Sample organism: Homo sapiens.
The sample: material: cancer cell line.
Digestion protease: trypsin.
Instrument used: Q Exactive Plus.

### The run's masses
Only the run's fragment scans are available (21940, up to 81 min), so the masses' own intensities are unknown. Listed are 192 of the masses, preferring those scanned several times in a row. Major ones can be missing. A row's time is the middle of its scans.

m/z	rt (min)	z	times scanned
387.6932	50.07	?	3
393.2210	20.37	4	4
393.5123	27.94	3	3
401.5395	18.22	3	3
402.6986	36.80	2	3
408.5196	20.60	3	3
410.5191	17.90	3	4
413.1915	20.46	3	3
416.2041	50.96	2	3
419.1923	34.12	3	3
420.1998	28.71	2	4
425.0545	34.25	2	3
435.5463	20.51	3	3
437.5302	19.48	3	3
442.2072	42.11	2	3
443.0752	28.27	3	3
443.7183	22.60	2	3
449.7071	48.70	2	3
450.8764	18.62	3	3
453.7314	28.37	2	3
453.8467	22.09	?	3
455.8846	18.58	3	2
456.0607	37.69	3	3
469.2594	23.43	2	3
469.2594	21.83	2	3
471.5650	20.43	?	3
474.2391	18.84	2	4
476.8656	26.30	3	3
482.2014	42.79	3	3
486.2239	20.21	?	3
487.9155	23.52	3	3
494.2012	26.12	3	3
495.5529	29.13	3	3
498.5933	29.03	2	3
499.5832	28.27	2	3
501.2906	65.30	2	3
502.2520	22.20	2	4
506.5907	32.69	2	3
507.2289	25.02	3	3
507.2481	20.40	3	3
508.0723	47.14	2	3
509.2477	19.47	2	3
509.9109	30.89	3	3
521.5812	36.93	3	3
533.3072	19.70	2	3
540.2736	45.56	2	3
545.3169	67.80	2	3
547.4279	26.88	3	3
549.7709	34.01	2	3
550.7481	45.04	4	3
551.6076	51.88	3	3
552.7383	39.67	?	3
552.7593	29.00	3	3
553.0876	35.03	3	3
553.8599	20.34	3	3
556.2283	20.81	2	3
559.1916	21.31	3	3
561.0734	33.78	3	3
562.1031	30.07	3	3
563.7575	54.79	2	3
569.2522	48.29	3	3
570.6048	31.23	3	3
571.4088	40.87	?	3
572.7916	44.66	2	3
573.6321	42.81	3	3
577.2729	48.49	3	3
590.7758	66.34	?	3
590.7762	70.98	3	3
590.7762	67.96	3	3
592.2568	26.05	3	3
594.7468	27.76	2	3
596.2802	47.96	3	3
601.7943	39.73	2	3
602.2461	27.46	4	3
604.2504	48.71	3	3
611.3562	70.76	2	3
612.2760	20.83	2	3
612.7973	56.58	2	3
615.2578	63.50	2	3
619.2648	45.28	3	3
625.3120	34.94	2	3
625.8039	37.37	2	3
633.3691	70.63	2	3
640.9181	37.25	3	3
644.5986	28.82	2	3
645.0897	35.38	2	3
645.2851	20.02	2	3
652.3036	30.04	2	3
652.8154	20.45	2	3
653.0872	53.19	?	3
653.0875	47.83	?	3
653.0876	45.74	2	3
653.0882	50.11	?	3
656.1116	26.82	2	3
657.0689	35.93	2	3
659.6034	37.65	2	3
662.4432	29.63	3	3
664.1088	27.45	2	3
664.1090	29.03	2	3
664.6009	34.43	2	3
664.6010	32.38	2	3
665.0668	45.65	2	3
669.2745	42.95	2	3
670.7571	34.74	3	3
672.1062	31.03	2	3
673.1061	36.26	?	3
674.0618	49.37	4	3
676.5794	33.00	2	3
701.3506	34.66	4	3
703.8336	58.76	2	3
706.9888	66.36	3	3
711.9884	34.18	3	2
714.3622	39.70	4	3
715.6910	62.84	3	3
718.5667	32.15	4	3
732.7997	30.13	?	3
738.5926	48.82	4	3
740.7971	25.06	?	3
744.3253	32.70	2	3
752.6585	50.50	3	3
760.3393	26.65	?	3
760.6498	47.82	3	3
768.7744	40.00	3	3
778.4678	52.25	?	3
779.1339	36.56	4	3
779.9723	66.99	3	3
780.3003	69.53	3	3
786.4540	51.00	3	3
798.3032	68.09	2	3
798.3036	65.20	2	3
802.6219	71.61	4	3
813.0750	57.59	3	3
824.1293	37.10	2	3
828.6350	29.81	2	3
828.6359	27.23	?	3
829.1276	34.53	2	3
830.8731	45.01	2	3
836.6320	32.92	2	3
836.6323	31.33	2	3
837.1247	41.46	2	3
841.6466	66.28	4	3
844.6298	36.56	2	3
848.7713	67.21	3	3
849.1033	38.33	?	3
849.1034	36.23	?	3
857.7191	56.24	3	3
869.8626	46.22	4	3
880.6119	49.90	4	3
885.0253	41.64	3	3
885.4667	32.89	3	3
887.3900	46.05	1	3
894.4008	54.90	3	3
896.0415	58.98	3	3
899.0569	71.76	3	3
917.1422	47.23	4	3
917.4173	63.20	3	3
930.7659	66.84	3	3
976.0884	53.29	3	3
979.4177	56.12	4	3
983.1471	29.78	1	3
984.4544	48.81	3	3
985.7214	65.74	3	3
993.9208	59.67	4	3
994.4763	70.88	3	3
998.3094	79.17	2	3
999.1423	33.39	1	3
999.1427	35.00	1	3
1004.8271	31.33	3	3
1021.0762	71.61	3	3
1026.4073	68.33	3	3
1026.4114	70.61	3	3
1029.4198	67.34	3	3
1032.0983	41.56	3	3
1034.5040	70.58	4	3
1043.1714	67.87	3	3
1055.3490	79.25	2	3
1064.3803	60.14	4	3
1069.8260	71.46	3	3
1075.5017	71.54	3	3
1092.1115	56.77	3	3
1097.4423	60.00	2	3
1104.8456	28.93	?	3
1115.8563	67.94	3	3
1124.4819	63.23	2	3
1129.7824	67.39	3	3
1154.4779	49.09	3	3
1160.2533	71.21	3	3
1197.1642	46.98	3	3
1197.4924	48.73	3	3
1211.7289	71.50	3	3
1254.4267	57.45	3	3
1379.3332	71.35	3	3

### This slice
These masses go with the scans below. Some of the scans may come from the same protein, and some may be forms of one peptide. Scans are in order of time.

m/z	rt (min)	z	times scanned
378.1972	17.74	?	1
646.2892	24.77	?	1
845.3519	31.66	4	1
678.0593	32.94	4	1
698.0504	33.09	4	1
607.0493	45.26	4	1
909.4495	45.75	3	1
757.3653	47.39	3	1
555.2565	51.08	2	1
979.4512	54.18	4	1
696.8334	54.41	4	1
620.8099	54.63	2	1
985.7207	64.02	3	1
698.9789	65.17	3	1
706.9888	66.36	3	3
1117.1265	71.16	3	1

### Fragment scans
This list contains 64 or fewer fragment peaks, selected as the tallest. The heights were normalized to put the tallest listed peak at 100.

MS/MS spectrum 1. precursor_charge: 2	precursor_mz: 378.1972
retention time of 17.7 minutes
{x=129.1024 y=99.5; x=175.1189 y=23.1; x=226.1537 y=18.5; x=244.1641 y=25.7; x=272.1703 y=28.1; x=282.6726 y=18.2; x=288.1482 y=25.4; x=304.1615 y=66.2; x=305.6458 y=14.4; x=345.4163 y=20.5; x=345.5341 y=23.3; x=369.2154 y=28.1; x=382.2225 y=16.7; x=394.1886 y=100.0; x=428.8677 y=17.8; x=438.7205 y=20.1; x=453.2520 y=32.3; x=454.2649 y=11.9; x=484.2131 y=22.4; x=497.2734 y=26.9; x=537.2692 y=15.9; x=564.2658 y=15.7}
First choice: no peptide assigned

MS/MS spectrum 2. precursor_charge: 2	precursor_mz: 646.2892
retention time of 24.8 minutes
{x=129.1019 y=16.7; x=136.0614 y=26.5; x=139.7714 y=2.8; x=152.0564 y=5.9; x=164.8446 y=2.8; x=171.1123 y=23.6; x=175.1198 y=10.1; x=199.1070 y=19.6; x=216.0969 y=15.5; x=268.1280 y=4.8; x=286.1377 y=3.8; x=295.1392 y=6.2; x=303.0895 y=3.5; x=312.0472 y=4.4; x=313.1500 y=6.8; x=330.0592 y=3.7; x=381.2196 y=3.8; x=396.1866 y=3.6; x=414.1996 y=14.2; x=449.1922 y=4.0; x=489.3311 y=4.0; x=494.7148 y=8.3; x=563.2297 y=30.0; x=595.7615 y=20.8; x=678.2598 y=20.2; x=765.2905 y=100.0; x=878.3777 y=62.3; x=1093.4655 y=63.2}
First choice: TPSQLSDNNC[+57.0215]R
Conf.: 99%
Protein: Vacuolar protein sorting-associated protein 26B (VPS26B, Q4G0F5)
Fragment ions:
| m/z | ion |
|---|---|
| 171.11 | a2 |
| 175.12 | y1 |
| 199.11 | b2 |
| 216.10 | internal SQ |
| 268.13 | b3-H2O |
| 286.14 | b3 |
| 295.14 | internal PSQ-H2O |
| 313.15 | internal PSQ |
| 396.19 | b4-H2O |
| 414.20 | b4 |
| 449.19 | y3 |
| 494.71 | y8-H2O²⁺ |
| 563.23 | y4 |
| 595.76 | y10²⁺ |
| 678.26 | y5 |
| 765.29 | y6 |
| 878.38 | y7 |
| 1093.47 | y9 |

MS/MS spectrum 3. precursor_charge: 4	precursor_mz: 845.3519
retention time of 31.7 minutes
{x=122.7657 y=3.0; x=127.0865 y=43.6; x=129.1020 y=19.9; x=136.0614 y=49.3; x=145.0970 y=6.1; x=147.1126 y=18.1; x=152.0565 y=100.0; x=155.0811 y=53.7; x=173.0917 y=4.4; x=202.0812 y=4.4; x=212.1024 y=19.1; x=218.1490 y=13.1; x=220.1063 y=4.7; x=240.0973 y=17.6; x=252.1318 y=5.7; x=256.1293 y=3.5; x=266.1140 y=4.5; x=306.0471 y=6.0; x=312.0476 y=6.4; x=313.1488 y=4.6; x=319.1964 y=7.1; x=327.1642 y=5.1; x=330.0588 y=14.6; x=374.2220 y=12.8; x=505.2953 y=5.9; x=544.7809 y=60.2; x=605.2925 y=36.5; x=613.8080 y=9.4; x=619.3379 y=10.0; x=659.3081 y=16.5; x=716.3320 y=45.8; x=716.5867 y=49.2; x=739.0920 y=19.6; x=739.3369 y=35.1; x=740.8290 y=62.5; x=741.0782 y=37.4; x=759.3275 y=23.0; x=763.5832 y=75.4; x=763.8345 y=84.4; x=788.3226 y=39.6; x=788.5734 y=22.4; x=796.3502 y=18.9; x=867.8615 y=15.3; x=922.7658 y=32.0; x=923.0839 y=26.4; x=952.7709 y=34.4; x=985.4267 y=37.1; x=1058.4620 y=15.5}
First choice: ATGPPSQNSNIGTGRGS[+79.9663]EGDC[+57.0215]S[+79.9663]PEDKNSVTAK
Conf.: 25%
Also possible: ATGPPS[+79.9663]QNSNIGTGRGSEGDC[+57.0215]S[+79.9663]PEDKNSVTAK, probability 20%; ATGPPSQNS[+79.9663]NIGTGRGSEGDC[+57.0215]S[+79.9663]PEDKNSVTAK, probability 20%; ATGPPSQNSNIGT[+79.9663]GRGSEGDC[+57.0215]S[+79.9663]PEDKNSVTAK, probability 10%
Protein: G patch domain-containing protein 8 (GPATCH8, Q9UKJ3), if the peptide is right
Fragment ions under the best match:
| m/z | ion |
|---|---|
| 129.10 | y1-H2O |
| 145.10 | a2 |
| 147.11 | y1 |
| 155.08 | b2-H2O |
| 173.09 | b2 |
| 212.10 | b3-H2O |
| 218.15 | y2 |
| 319.20 | y3 |
| 327.16 | b4 |
| 374.22 | y7²⁺ |
| 505.30 | y5 |
| 544.78 | y10²⁺ |
| 619.34 | y6 |
| 659.31 | y12-H3PO4²⁺ |

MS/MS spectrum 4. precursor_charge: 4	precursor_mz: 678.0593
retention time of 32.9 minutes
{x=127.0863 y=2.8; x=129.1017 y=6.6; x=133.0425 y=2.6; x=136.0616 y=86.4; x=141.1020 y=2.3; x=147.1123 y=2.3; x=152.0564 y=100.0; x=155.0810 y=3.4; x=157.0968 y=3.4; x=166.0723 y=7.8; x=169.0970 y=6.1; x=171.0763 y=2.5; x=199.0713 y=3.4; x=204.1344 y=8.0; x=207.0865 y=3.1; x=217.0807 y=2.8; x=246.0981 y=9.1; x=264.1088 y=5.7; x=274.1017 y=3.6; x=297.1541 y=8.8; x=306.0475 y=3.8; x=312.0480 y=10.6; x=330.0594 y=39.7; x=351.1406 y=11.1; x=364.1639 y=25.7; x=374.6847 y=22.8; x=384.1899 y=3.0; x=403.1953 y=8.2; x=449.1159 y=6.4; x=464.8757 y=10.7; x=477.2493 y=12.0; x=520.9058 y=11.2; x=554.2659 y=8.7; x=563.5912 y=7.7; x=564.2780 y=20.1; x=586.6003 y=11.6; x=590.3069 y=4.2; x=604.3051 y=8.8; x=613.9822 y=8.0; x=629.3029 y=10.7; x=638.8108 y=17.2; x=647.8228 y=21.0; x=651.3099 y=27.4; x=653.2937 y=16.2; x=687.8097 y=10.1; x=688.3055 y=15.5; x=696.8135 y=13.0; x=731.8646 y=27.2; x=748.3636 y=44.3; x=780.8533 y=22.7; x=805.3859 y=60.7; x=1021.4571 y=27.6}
First choice: GSHS[+79.9663]PQRPQLHSPAQSEGPSSLC[+57.0215]GK
Conf.: 70%
Also possible: GS[+79.9663]HSPQRPQLHSPAQSEGPSSLC[+57.0215]GK, probability 30%
Protein: Zinc finger and BTB domain-containing protein 48 (ZBTB48, P10074)
Fragment ions under the best match:
| m/z | ion |
|---|---|
| 127.09 | internal GP-CO |
| 129.10 | y1-H2O |
| 133.04 | imm(C(cam)) |
| 141.10 | internal PA-CO |
| 147.11 | y1 |
| 155.08 | internal GP |
| 169.10 | internal PA |
| 199.07 | internal SE-H2O |
| 204.13 | y2 |
| 217.08 | internal SE |
| 264.11 | b3-H2O |
| 274.10 | internal SEG |
| 297.15 | internal PAQ |
| 351.14 | b4-H3PO4 |
| 364.16 | y3 |
| 374.68 | y7²⁺ |
| 403.20 | y8²⁺ |
| 449.12 | b4 |
| 464.88 | b12³⁺ |
| 477.25 | y4 |
| 520.91 | b14³⁺ |
| 563.59 | b15³⁺ |
| 564.28 | y5 |
| 604.31 | b11-H3PO4²⁺ |
| 647.82 | b12-H3PO4²⁺ |
| 651.31 | y6 |
| 653.29 | b11²⁺ |
| 687.81 | b12-H2O²⁺ |
| 688.31 | b12-H2O²⁺+i |
| 696.81 | b12²⁺ |
| 731.86 | b14-H3PO4²⁺ |
| 748.36 | y7 |
| 780.85 | b14²⁺ |
| 805.39 | y8 |
| 1021.46 | y10 |

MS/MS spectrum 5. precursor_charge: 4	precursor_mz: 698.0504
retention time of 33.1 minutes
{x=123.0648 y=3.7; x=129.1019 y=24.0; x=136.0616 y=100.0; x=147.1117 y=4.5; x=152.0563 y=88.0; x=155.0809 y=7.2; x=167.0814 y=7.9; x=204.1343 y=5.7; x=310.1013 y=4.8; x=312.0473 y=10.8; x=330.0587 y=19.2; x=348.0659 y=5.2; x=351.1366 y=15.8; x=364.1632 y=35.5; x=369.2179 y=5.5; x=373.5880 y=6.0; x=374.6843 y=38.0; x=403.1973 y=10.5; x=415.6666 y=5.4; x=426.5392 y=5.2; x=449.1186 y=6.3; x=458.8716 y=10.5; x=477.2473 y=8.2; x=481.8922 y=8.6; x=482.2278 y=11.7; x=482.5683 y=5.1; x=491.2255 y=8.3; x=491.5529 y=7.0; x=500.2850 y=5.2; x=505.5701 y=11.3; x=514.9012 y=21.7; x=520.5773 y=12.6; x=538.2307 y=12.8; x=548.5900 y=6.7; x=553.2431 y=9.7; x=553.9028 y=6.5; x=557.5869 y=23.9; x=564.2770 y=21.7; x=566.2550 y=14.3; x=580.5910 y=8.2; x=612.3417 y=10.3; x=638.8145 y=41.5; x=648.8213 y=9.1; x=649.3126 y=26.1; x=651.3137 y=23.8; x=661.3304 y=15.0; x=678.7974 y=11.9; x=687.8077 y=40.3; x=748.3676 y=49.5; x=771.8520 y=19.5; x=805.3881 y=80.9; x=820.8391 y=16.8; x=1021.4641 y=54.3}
First choice: GSHS[+79.9663]PQRPQLHS[+79.9663]PAQSEGPSSLC[+57.0215]GK
Conf.: 80%
Also possible: GS[+79.9663]HSPQRPQLHS[+79.9663]PAQSEGPSSLC[+57.0215]GK, probability 20%
Protein: Zinc finger and BTB domain-containing protein 48 (ZBTB48, P10074)
Fragment ions under the best match:
| m/z | ion |
|---|---|
| 129.10 | y1-H2O |
| 147.11 | y1 |
| 155.08 | internal GP |
| 204.13 | y2 |
| 351.14 | b4-H3PO4 |
| 364.16 | y3 |
| 374.68 | y7²⁺ |
| 403.20 | y8²⁺ |
| 415.67 | b7²⁺ |
| 449.12 | b4 |
| 477.25 | y4 |
| 564.28 | y5 |
| 566.26 | y11-H2O²⁺ |
| 651.31 | y6 |
| 687.81 | b12-H3PO4²⁺ |
| 748.37 | y7 |
| 771.85 | b14-H3PO4²⁺ |
| 805.39 | y8 |
| 820.84 | b14²⁺ |
| 1021.46 | y10 |

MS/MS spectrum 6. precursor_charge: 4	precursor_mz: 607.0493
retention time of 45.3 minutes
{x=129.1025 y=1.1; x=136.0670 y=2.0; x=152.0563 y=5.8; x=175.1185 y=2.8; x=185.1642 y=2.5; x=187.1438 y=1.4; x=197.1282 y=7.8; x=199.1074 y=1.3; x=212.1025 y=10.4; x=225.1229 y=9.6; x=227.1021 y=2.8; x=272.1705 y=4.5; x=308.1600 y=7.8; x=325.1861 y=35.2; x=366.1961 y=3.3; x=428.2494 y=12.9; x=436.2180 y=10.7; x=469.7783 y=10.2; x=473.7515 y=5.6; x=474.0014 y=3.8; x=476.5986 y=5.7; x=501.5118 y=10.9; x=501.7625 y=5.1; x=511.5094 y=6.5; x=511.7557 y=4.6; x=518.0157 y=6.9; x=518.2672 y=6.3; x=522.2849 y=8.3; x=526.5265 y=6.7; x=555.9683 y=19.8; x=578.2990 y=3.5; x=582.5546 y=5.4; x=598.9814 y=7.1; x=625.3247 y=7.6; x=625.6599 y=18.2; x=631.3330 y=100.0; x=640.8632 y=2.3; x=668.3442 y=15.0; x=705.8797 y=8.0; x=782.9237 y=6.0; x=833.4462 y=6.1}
First choice: [-17.0265]-QLT[+79.9663]QPETHFGREPAAAISRPR
Conf.: 98%
Protein: Drebrin-like protein (DBNL, Q9UJU6)
Fragment ions:
| m/z | ion |
|---|---|
| 175.12 | y1 |
| 197.13 | a2 |
| 199.11 | internal PE-CO |
| 225.12 | b2 |
| 227.10 | internal PE |
| 272.17 | y2 |
| 308.16 | b3-H3PO4 |
| 436.22 | b4-H3PO4 |
| 469.78 | y9²⁺ |
| 476.60 | y13³⁺ |
| 522.28 | y14³⁺ |
| 555.97 | y15³⁺ |
| 582.55 | precursor-H3PO4⁴⁺ |
| 598.98 | y16³⁺ |
| 631.33 | y17³⁺ |
| 640.86 | y12²⁺ |
| 705.88 | y13-NH3²⁺ |
| 782.92 | y14²⁺ |
| 833.45 | y15²⁺ |

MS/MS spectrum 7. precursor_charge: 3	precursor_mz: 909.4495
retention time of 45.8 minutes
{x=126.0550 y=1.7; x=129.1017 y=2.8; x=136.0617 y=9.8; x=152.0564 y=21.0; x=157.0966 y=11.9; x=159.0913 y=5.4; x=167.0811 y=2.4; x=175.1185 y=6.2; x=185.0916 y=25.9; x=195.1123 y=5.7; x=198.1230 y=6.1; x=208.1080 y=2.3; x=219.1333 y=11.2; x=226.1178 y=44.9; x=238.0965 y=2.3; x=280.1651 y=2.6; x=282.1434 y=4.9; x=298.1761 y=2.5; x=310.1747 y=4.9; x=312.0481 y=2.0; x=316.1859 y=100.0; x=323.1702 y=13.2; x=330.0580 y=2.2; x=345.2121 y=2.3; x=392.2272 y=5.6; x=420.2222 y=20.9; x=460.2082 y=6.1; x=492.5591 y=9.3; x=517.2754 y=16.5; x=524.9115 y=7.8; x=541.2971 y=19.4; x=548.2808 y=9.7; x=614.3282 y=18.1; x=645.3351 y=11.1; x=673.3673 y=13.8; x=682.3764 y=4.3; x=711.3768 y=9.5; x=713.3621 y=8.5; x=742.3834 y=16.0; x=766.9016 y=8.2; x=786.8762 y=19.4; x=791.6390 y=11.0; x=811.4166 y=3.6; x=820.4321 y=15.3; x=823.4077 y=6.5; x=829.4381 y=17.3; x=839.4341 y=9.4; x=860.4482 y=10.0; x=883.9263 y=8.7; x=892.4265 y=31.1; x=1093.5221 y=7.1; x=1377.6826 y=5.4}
First choice: VISHDRDS[+79.9663]PPPPPPPPPPPQPQPSL
Conf.: 85%
Protein: Protein virilizer homolog (VIRMA, Q69YN4)
Fragment ions:
| m/z | ion |
|---|---|
| 219.13 | y2 |
| 298.18 | y3-H2O |
| 316.19 | y3 |
| 323.17 | internal PPQ |
| 420.22 | internal PPPQ |
| 517.28 | internal PPPPQ |
| 541.30 | y5 |
| 548.28 | internal PPQPQ |
| 614.33 | internal PPPPPQ |
| 645.34 | internal PPPQPQ |
| 823.41 | b7 |
| 892.43 | b8-H3PO4 |
| 1093.52 | b20²⁺ |
| 1377.68 | b13-H3PO4 |

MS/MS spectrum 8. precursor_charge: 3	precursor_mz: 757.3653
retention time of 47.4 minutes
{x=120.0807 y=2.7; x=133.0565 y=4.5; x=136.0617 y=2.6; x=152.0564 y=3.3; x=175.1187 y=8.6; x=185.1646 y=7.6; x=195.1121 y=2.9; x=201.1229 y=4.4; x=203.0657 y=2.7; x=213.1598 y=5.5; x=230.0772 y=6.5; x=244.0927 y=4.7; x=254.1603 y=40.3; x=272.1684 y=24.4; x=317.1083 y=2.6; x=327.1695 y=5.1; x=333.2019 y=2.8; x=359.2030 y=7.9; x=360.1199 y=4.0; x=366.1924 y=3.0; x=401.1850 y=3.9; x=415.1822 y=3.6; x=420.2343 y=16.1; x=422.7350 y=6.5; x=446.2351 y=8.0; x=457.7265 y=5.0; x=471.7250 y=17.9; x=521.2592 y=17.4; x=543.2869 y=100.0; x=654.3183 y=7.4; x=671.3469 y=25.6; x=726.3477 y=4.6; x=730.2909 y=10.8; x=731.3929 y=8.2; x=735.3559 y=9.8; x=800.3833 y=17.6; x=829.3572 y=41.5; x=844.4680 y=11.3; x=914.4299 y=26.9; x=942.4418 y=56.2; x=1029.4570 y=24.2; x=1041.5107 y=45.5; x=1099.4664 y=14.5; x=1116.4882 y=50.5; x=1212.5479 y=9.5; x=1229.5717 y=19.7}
First choice: RPPS[+79.9663]PDVIVLSDNEQPSSPR
Conf.: 99%
Protein: Transcriptional repressor p66-alpha (GATAD2A, Q86YP4)
Fragment ions:
| m/z | ion |
|---|---|
| 175.12 | y1 |
| 185.16 | internal VI-CO |
| 195.11 | internal PP |
| 201.12 | internal LS |
| 203.07 | internal SD |
| 213.16 | internal VI |
| 230.08 | internal DN |
| 244.09 | internal NE |
| 254.16 | b2 |
| 272.17 | y2 |
| 317.11 | internal SDN |
| 327.17 | y6-H2O²⁺ |
| 333.20 | b3-H2O |
| 359.20 | y3 |
| 366.19 | b7-H3PO4²⁺ |
| 415.18 | b7²⁺ |
| 420.23 | b4-H3PO4 |
| 422.74 | b8-H3PO4²⁺ |
| 446.24 | y4 |
| 471.73 | b8²⁺ |
| 521.26 | b9²⁺ |
| 543.29 | y5 |
| 654.32 | y6-NH3 |
| 671.35 | y6 |
| 730.29 | b6 |
| 800.38 | y7 |
| 829.36 | b7 |
| 844.47 | b8-H3PO4 |
| 914.43 | y8 |
| 942.44 | b8 |
| 1029.46 | y9 |
| 1041.51 | b9 |
| 1099.47 | y10-NH3 |
| 1116.49 | y10 |
| 1212.55 | y11-NH3 |
| 1229.57 | y11 |

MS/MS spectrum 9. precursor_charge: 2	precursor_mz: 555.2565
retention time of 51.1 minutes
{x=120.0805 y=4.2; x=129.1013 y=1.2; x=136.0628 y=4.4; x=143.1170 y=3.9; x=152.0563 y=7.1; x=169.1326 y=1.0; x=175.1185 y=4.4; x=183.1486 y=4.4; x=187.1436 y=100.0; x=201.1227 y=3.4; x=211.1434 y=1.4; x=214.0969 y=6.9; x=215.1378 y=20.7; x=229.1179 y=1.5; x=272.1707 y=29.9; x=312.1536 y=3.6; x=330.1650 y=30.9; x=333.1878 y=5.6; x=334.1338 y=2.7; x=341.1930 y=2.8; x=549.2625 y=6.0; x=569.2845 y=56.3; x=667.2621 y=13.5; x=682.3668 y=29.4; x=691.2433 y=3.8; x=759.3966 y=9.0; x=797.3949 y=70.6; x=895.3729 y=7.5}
First choice: TIDLPMS[+79.9663]PR
Conf.: 99%
Protein: Signal transducer and activator of transcription 3 (STAT3, P40763)
Fragment ions:
| m/z | ion |
|---|---|
| 175.12 | y1 |
| 183.15 | internal LP-CO |
| 187.14 | a2 |
| 201.12 | internal ID-CO |
| 211.14 | internal LP |
| 215.14 | b2 |
| 229.12 | internal ID |
| 272.17 | y2 |
| 312.15 | b3-H2O |
| 330.17 | b3 |
| 334.13 | y5²⁺ |
| 341.19 | y3-H3PO4 |
| 569.28 | y5-H3PO4 |
| 667.26 | y5 |
| 682.37 | y6-H3PO4 |
| 797.39 | y7-H3PO4 |
| 895.37 | y7 |

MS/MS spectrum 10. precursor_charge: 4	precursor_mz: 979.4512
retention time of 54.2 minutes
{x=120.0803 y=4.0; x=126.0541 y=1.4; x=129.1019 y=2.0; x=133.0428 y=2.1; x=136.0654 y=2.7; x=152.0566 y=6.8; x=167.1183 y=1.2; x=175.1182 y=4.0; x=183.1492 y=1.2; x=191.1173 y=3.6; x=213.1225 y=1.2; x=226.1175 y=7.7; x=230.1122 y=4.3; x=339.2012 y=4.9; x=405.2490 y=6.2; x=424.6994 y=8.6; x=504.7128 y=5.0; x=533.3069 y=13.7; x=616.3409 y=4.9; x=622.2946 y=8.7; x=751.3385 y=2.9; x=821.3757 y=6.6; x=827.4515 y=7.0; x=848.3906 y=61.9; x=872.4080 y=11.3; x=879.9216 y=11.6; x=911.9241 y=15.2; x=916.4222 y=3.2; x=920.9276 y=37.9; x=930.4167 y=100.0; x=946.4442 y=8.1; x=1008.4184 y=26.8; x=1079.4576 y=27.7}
First choice: AFPQLGGRPGPEGEGS[+79.9663]LESQPPPLQTQAC[+57.0215]PESSC[+57.0215]LR
Conf.: 65%
Also possible: AFPQLGGRPGPEGEGSLES[+79.9663]QPPPLQTQAC[+57.0215]PESSC[+57.0215]LR, probability 20%
Protein: Protein HEXIM1 (HEXIM1, O94992)
Fragment ions under the best match:
| m/z | ion |
|---|---|
| 120.08 | imm(F) |
| 133.04 | imm(C(cam)) |
| 175.12 | y1 |
| 191.12 | a2 |
| 226.12 | internal PQ |
| 230.11 | internal QT |
| 339.20 | internal PQL |
| 405.25 | internal PPPL |
| 424.70 | y7²⁺ |
| 504.71 | y8²⁺ |
| 533.31 | internal PPPLQ |
| 622.29 | y5 |
| 751.34 | y6 |
| 827.45 | b8 |
| 848.39 | y7 |
| 872.41 | y15²⁺ |
| 911.92 | y16-H2O²⁺ |
| 920.93 | y16²⁺ |
| 930.42 | b18²⁺ |
| 1008.42 | y8 |
| 1079.46 | y9 |

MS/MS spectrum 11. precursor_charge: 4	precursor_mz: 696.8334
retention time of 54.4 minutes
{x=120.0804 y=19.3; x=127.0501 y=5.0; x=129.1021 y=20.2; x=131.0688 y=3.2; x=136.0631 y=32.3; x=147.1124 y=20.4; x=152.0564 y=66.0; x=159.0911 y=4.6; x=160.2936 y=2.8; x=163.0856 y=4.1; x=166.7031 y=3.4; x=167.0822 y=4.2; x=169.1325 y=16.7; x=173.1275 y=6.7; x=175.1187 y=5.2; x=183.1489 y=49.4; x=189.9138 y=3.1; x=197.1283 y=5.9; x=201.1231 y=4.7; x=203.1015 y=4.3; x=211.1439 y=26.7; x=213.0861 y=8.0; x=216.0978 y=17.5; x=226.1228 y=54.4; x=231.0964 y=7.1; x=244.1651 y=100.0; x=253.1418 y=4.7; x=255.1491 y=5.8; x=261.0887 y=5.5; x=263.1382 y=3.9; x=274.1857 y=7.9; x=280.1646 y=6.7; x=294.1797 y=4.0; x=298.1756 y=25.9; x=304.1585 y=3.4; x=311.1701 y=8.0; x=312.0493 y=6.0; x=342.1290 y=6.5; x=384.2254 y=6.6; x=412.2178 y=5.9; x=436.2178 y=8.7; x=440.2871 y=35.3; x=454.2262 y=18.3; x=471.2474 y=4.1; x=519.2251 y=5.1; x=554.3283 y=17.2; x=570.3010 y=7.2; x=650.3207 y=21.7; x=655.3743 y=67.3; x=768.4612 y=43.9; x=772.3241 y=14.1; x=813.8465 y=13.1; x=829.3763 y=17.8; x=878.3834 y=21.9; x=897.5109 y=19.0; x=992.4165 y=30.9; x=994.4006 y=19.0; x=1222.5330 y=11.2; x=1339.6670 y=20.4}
First choice: GS[+79.9663]VPLSSSPPATHFPDETEITNPVPK
Conf.: 40%
Also possible: GSVPLSSS[+79.9663]PPATHFPDETEITNPVPK, probability 30%; GSVPLS[+79.9663]SSPPATHFPDETEITNPVPK, probability 10%; GSVPLSS[+79.9663]SPPATHFPDETEITNPVPK, probability 10%
Protein: DNA topoisomerase 2-alpha (TOP2A, P11388)
Fragment ions under the best match:
| m/z | ion |
|---|---|
| 120.08 | imm(F) |
| 127.05 | b2-H3PO4 |
| 129.10 | y1-H2O |
| 147.11 | y1 |
| 169.13 | internal VP-CO |
| 173.13 | internal LS-CO |
| 183.15 | internal PL-CO |
| 197.13 | internal VP |
| 201.12 | internal LS |
| 203.10 | internal ET-CO |
| 211.14 | internal PL |
| 213.09 | internal PD |
| 216.10 | internal TN |
| 226.12 | b3-H3PO4 |
| 231.10 | internal ET |
| 244.17 | y2 |
| 280.16 | internal PLS-H2O |
| 294.18 | internal PVP |
| 298.18 | internal PLS |
| 311.17 | internal NPV |
| 342.13 | internal PDE |
| 412.22 | internal TNPV |
| 440.29 | y4 |
| 554.33 | y5 |
| 655.37 | y6 |
| 768.46 | y7 |
| 829.38 | b16²⁺ |
| 897.51 | y8 |
| 1339.67 | y12 |

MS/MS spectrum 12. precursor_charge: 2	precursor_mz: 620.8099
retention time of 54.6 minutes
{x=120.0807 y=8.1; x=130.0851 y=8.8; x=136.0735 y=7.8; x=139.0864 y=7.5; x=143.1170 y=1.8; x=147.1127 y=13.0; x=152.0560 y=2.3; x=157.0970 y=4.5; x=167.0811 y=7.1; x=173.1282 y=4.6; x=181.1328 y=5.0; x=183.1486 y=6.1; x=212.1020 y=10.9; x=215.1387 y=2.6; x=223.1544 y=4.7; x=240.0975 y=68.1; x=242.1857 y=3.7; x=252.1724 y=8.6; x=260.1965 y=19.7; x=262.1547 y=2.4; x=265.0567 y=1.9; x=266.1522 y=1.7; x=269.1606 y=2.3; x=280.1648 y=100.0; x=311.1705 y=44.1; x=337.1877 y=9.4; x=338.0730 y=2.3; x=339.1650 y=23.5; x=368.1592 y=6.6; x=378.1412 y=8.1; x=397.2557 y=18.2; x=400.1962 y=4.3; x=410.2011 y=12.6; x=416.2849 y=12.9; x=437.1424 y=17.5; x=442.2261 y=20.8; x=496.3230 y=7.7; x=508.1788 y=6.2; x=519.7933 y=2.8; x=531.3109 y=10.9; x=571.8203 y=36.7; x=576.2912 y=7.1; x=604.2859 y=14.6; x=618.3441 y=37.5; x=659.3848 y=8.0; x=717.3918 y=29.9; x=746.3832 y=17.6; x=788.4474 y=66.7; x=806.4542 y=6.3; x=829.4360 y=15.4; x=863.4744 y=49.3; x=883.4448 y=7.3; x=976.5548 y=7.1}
First choice: S[+79.9663]PLGFYVHLK
Conf.: 99%
Protein: RNA-binding protein 12B (RBM12B, Q8IXT5)
Fragment ions:
| m/z | ion |
|---|---|
| 120.08 | imm(F) |
| 130.09 | y1-NH3 |
| 136.07 | imm(Y) |
| 147.11 | y1 |
| 167.08 | b2-H3PO4 |
| 242.19 | y2-H2O |
| 260.20 | y2 |
| 265.06 | b2 |
| 280.16 | b3-H3PO4 |
| 337.19 | b4-H3PO4 |
| 368.16 | internal GFY |
| 378.14 | b3 |
| 397.26 | y3 |
| 400.20 | internal YVH |
| 442.23 | b8-H3PO4²⁺ |
| 496.32 | y4 |
| 571.82 | precursor-H3PO4²⁺ |
| 659.38 | y5 |
| 746.38 | b7-H3PO4 |
| 806.45 | y6 |
| 863.47 | y7 |
| 883.44 | b8-H3PO4 |
| 976.55 | y8 |

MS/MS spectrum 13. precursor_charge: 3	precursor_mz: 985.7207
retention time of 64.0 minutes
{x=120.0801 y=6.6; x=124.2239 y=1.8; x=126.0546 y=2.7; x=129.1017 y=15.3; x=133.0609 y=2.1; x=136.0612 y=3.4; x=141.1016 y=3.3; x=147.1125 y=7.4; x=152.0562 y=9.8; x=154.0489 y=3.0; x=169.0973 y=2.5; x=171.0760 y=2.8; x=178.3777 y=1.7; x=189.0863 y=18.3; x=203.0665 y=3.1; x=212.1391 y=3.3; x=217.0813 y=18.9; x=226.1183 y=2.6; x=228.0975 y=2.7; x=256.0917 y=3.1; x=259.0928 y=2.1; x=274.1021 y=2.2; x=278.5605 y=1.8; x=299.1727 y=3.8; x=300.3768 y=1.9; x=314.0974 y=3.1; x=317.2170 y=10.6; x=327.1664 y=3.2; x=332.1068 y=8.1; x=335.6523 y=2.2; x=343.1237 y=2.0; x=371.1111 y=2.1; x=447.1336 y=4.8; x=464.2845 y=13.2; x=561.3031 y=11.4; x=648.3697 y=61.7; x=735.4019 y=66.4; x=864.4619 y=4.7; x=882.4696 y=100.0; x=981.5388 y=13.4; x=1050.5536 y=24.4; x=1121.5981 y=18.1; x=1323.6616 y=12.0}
First choice: SEDDS[+79.9663]AKFDSNEEDSAS[+79.9663]VFSPSFGLK
Conf.: 50%
Also possible: SEDDSAKFDS[+79.9663]NEEDSAS[+79.9663]VFSPSFGLK, probability 35%; SEDDS[+79.9663]AKFDSNEEDS[+79.9663]ASVFSPSFGLK, probability 5%
Protein: DNA topoisomerase 2-beta (TOP2B, Q02880)
Fragment ions under the best match:
| m/z | ion |
|---|---|
| 120.08 | imm(F) |
| 129.10 | y1-H2O |
| 147.11 | y1 |
| 189.09 | a2 |
| 203.07 | internal DS |
| 217.08 | b2 |
| 256.09 | internal DSA-H2O |
| 259.09 | internal EE |
| 274.10 | internal DSA |
| 314.10 | b3-H2O |
| 317.22 | y3 |
| 332.11 | b3 |
| 447.13 | b4 |
| 464.28 | y4 |
| 561.30 | y11-H3PO4²⁺ |
| 648.37 | y6 |
| 735.40 | y7 |
| 864.46 | y8-H2O |
| 882.47 | y8 |
| 981.54 | y9 |
| 1050.55 | y10-H3PO4 |
| 1121.60 | y11-H3PO4 |
| 1323.66 | y13-H3PO4 |

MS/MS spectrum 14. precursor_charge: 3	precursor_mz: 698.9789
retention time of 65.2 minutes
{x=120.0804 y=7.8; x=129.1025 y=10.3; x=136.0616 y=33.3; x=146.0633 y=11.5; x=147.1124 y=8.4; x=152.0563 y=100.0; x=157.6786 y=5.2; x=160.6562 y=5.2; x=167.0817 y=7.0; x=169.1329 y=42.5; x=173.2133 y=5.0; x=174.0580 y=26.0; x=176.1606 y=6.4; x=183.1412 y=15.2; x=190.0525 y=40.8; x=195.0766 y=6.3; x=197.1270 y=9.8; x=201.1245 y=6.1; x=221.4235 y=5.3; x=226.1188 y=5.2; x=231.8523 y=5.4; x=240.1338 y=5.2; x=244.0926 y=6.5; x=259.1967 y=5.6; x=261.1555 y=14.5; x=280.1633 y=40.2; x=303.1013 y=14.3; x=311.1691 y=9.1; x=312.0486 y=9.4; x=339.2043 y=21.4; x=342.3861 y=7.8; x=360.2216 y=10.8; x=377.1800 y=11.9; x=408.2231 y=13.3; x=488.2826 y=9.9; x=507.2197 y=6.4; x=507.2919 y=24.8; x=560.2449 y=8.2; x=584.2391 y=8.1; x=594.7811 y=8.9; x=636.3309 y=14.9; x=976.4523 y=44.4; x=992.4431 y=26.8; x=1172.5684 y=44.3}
First choice: [+42.0106]-M[+15.9949]EVS[+79.9663]PLQPVNENMQVNK
Conf.: 60%
Also possible: [+42.0106]-MEVS[+79.9663]PLQPVNENM[+15.9949]QVNK, probability 40%
Protein: DNA topoisomerase 2-alpha (TOP2A, P11388)
Fragment ions under the best match:
| m/z | ion |
|---|---|
| 129.10 | y1-H2O |
| 147.11 | y1 |
| 190.05 | b1 |
| 261.16 | y2 |
| 311.17 | internal PVN |
| 339.20 | internal PLQ |
| 360.22 | y3 |
| 488.28 | y4 |
| 584.24 | b5-H3PO4 |
| 976.45 | y8 |
| 1172.57 | y10 |

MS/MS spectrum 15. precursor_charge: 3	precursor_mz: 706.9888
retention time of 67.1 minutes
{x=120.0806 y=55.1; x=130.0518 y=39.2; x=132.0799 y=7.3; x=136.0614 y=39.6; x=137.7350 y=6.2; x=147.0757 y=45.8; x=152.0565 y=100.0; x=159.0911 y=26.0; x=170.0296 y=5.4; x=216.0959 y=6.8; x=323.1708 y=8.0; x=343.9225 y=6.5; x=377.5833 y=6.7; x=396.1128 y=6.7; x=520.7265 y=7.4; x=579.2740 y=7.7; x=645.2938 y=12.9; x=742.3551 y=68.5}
First choice: GSAMQDLAEVNNFPPQSWQ
Conf.: 60%
Protein: AP-1 complex subunit gamma-1 (AP1G1, O43747), if the peptide is right
Fragment ions:
| m/z | ion |
|---|---|
| 120.08 | imm(F) |
| 130.05 | y1-NH3 |
| 147.08 | y1 |
| 159.09 | imm(W) |
| 216.10 | b3 |
| 323.17 | internal PPQ |
| 645.29 | y5 |
| 742.36 | y6 |

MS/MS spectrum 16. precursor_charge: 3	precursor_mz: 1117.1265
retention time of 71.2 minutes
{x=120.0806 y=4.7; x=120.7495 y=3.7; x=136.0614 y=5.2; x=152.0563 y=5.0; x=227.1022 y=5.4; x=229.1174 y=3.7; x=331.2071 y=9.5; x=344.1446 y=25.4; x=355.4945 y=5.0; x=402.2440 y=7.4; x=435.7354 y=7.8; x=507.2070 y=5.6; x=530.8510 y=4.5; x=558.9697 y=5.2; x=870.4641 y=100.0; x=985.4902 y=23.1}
First choice: DDIYVSDVEDDGDDTSLDS[+79.9663]DLDPEELAGVR
Conf.: 20%
Also possible: DDIYVSDVEDDGDDTS[+79.9663]LDSDLDPEELAGVR, probability 15%; DDIYVS[+79.9663]DVEDDGDDTSLDSDLDPEELAGVR, probability 15%; DDIYVSDVEDDGDDT[+79.9663]SLDSDLDPEELAGVR, probability 5%
Protein: pre-rRNA 2'-O-ribose RNA methyltransferase FTSJ3 (FTSJ3, Q8IY81), if the peptide is right
Fragment ions under the best match:
| m/z | ion |
|---|---|
| 227.10 | internal PE |
| 229.12 | internal DI |
| 331.21 | y3 |
| 344.14 | b3 |
| 402.24 | y4 |
| 435.74 | y8²⁺ |
| 507.21 | b4 |
| 870.46 | y8 |
| 985.49 | y9 |

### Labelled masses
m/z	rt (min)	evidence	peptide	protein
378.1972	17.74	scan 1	unknown	-
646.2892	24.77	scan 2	TPSQLSDNNC[+57.0215]R	VPS26B
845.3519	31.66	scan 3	ATGPPSQNSNIGTGRGS[+79.9663]EGDC[+57.0215]S[+79.9663]PEDKNSVTAK (only a guess)	GPATCH8, if the peptide is right
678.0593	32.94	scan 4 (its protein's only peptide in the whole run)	GSHS[+79.9663]PQRPQLHSPAQSEGPSSLC[+57.0215]GK (site uncertain)	ZBTB48 (rests on one peptide)
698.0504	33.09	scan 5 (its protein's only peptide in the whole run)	GSHS[+79.9663]PQRPQLHS[+79.9663]PAQSEGPSSLC[+57.0215]GK (site uncertain)	ZBTB48 (rests on one peptide)
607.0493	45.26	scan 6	[-17.0265]-QLT[+79.9663]QPETHFGREPAAAISRPR	DBNL
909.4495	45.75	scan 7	VISHDRDS[+79.9663]PPPPPPPPPPPQPQPSL	VIRMA
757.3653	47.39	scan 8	RPPS[+79.9663]PDVIVLSDNEQPSSPR	GATAD2A
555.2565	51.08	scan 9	TIDLPMS[+79.9663]PR	STAT3
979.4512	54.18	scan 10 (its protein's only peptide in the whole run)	AFPQLGGRPGPEGEGS[+79.9663]LESQPPPLQTQAC[+57.0215]PESSC[+57.0215]LR (site uncertain)	HEXIM1 (rests on one peptide)
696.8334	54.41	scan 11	GS[+79.9663]VPLSSSPPATHFPDETEITNPVPK (site uncertain)	TOP2A
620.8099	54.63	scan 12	S[+79.9663]PLGFYVHLK	RBM12B
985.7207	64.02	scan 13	SEDDS[+79.9663]AKFDSNEEDSAS[+79.9663]VFSPSFGLK (site uncertain)	TOP2B
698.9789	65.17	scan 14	[+42.0106]-M[+15.9949]EVS[+79.9663]PLQPVNENMQVNK (site uncertain)	TOP2A
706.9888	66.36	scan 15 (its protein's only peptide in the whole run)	GSAMQDLAEVNNFPPQSWQ (uncertain)	AP1G1, if the peptide is right (rests on one peptide)
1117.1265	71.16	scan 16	DDIYVSDVEDDGDDTSLDS[+79.9663]DLDPEELAGVR (only a guess)	FTSJ3, if the peptide is right

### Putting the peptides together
- Scans 11 and 14: 2 peptides of DNA topoisomerase 2-alpha (TOP2A, P11388). These scans cover residues 1-17 and 1386-1411 of its 1531 residues.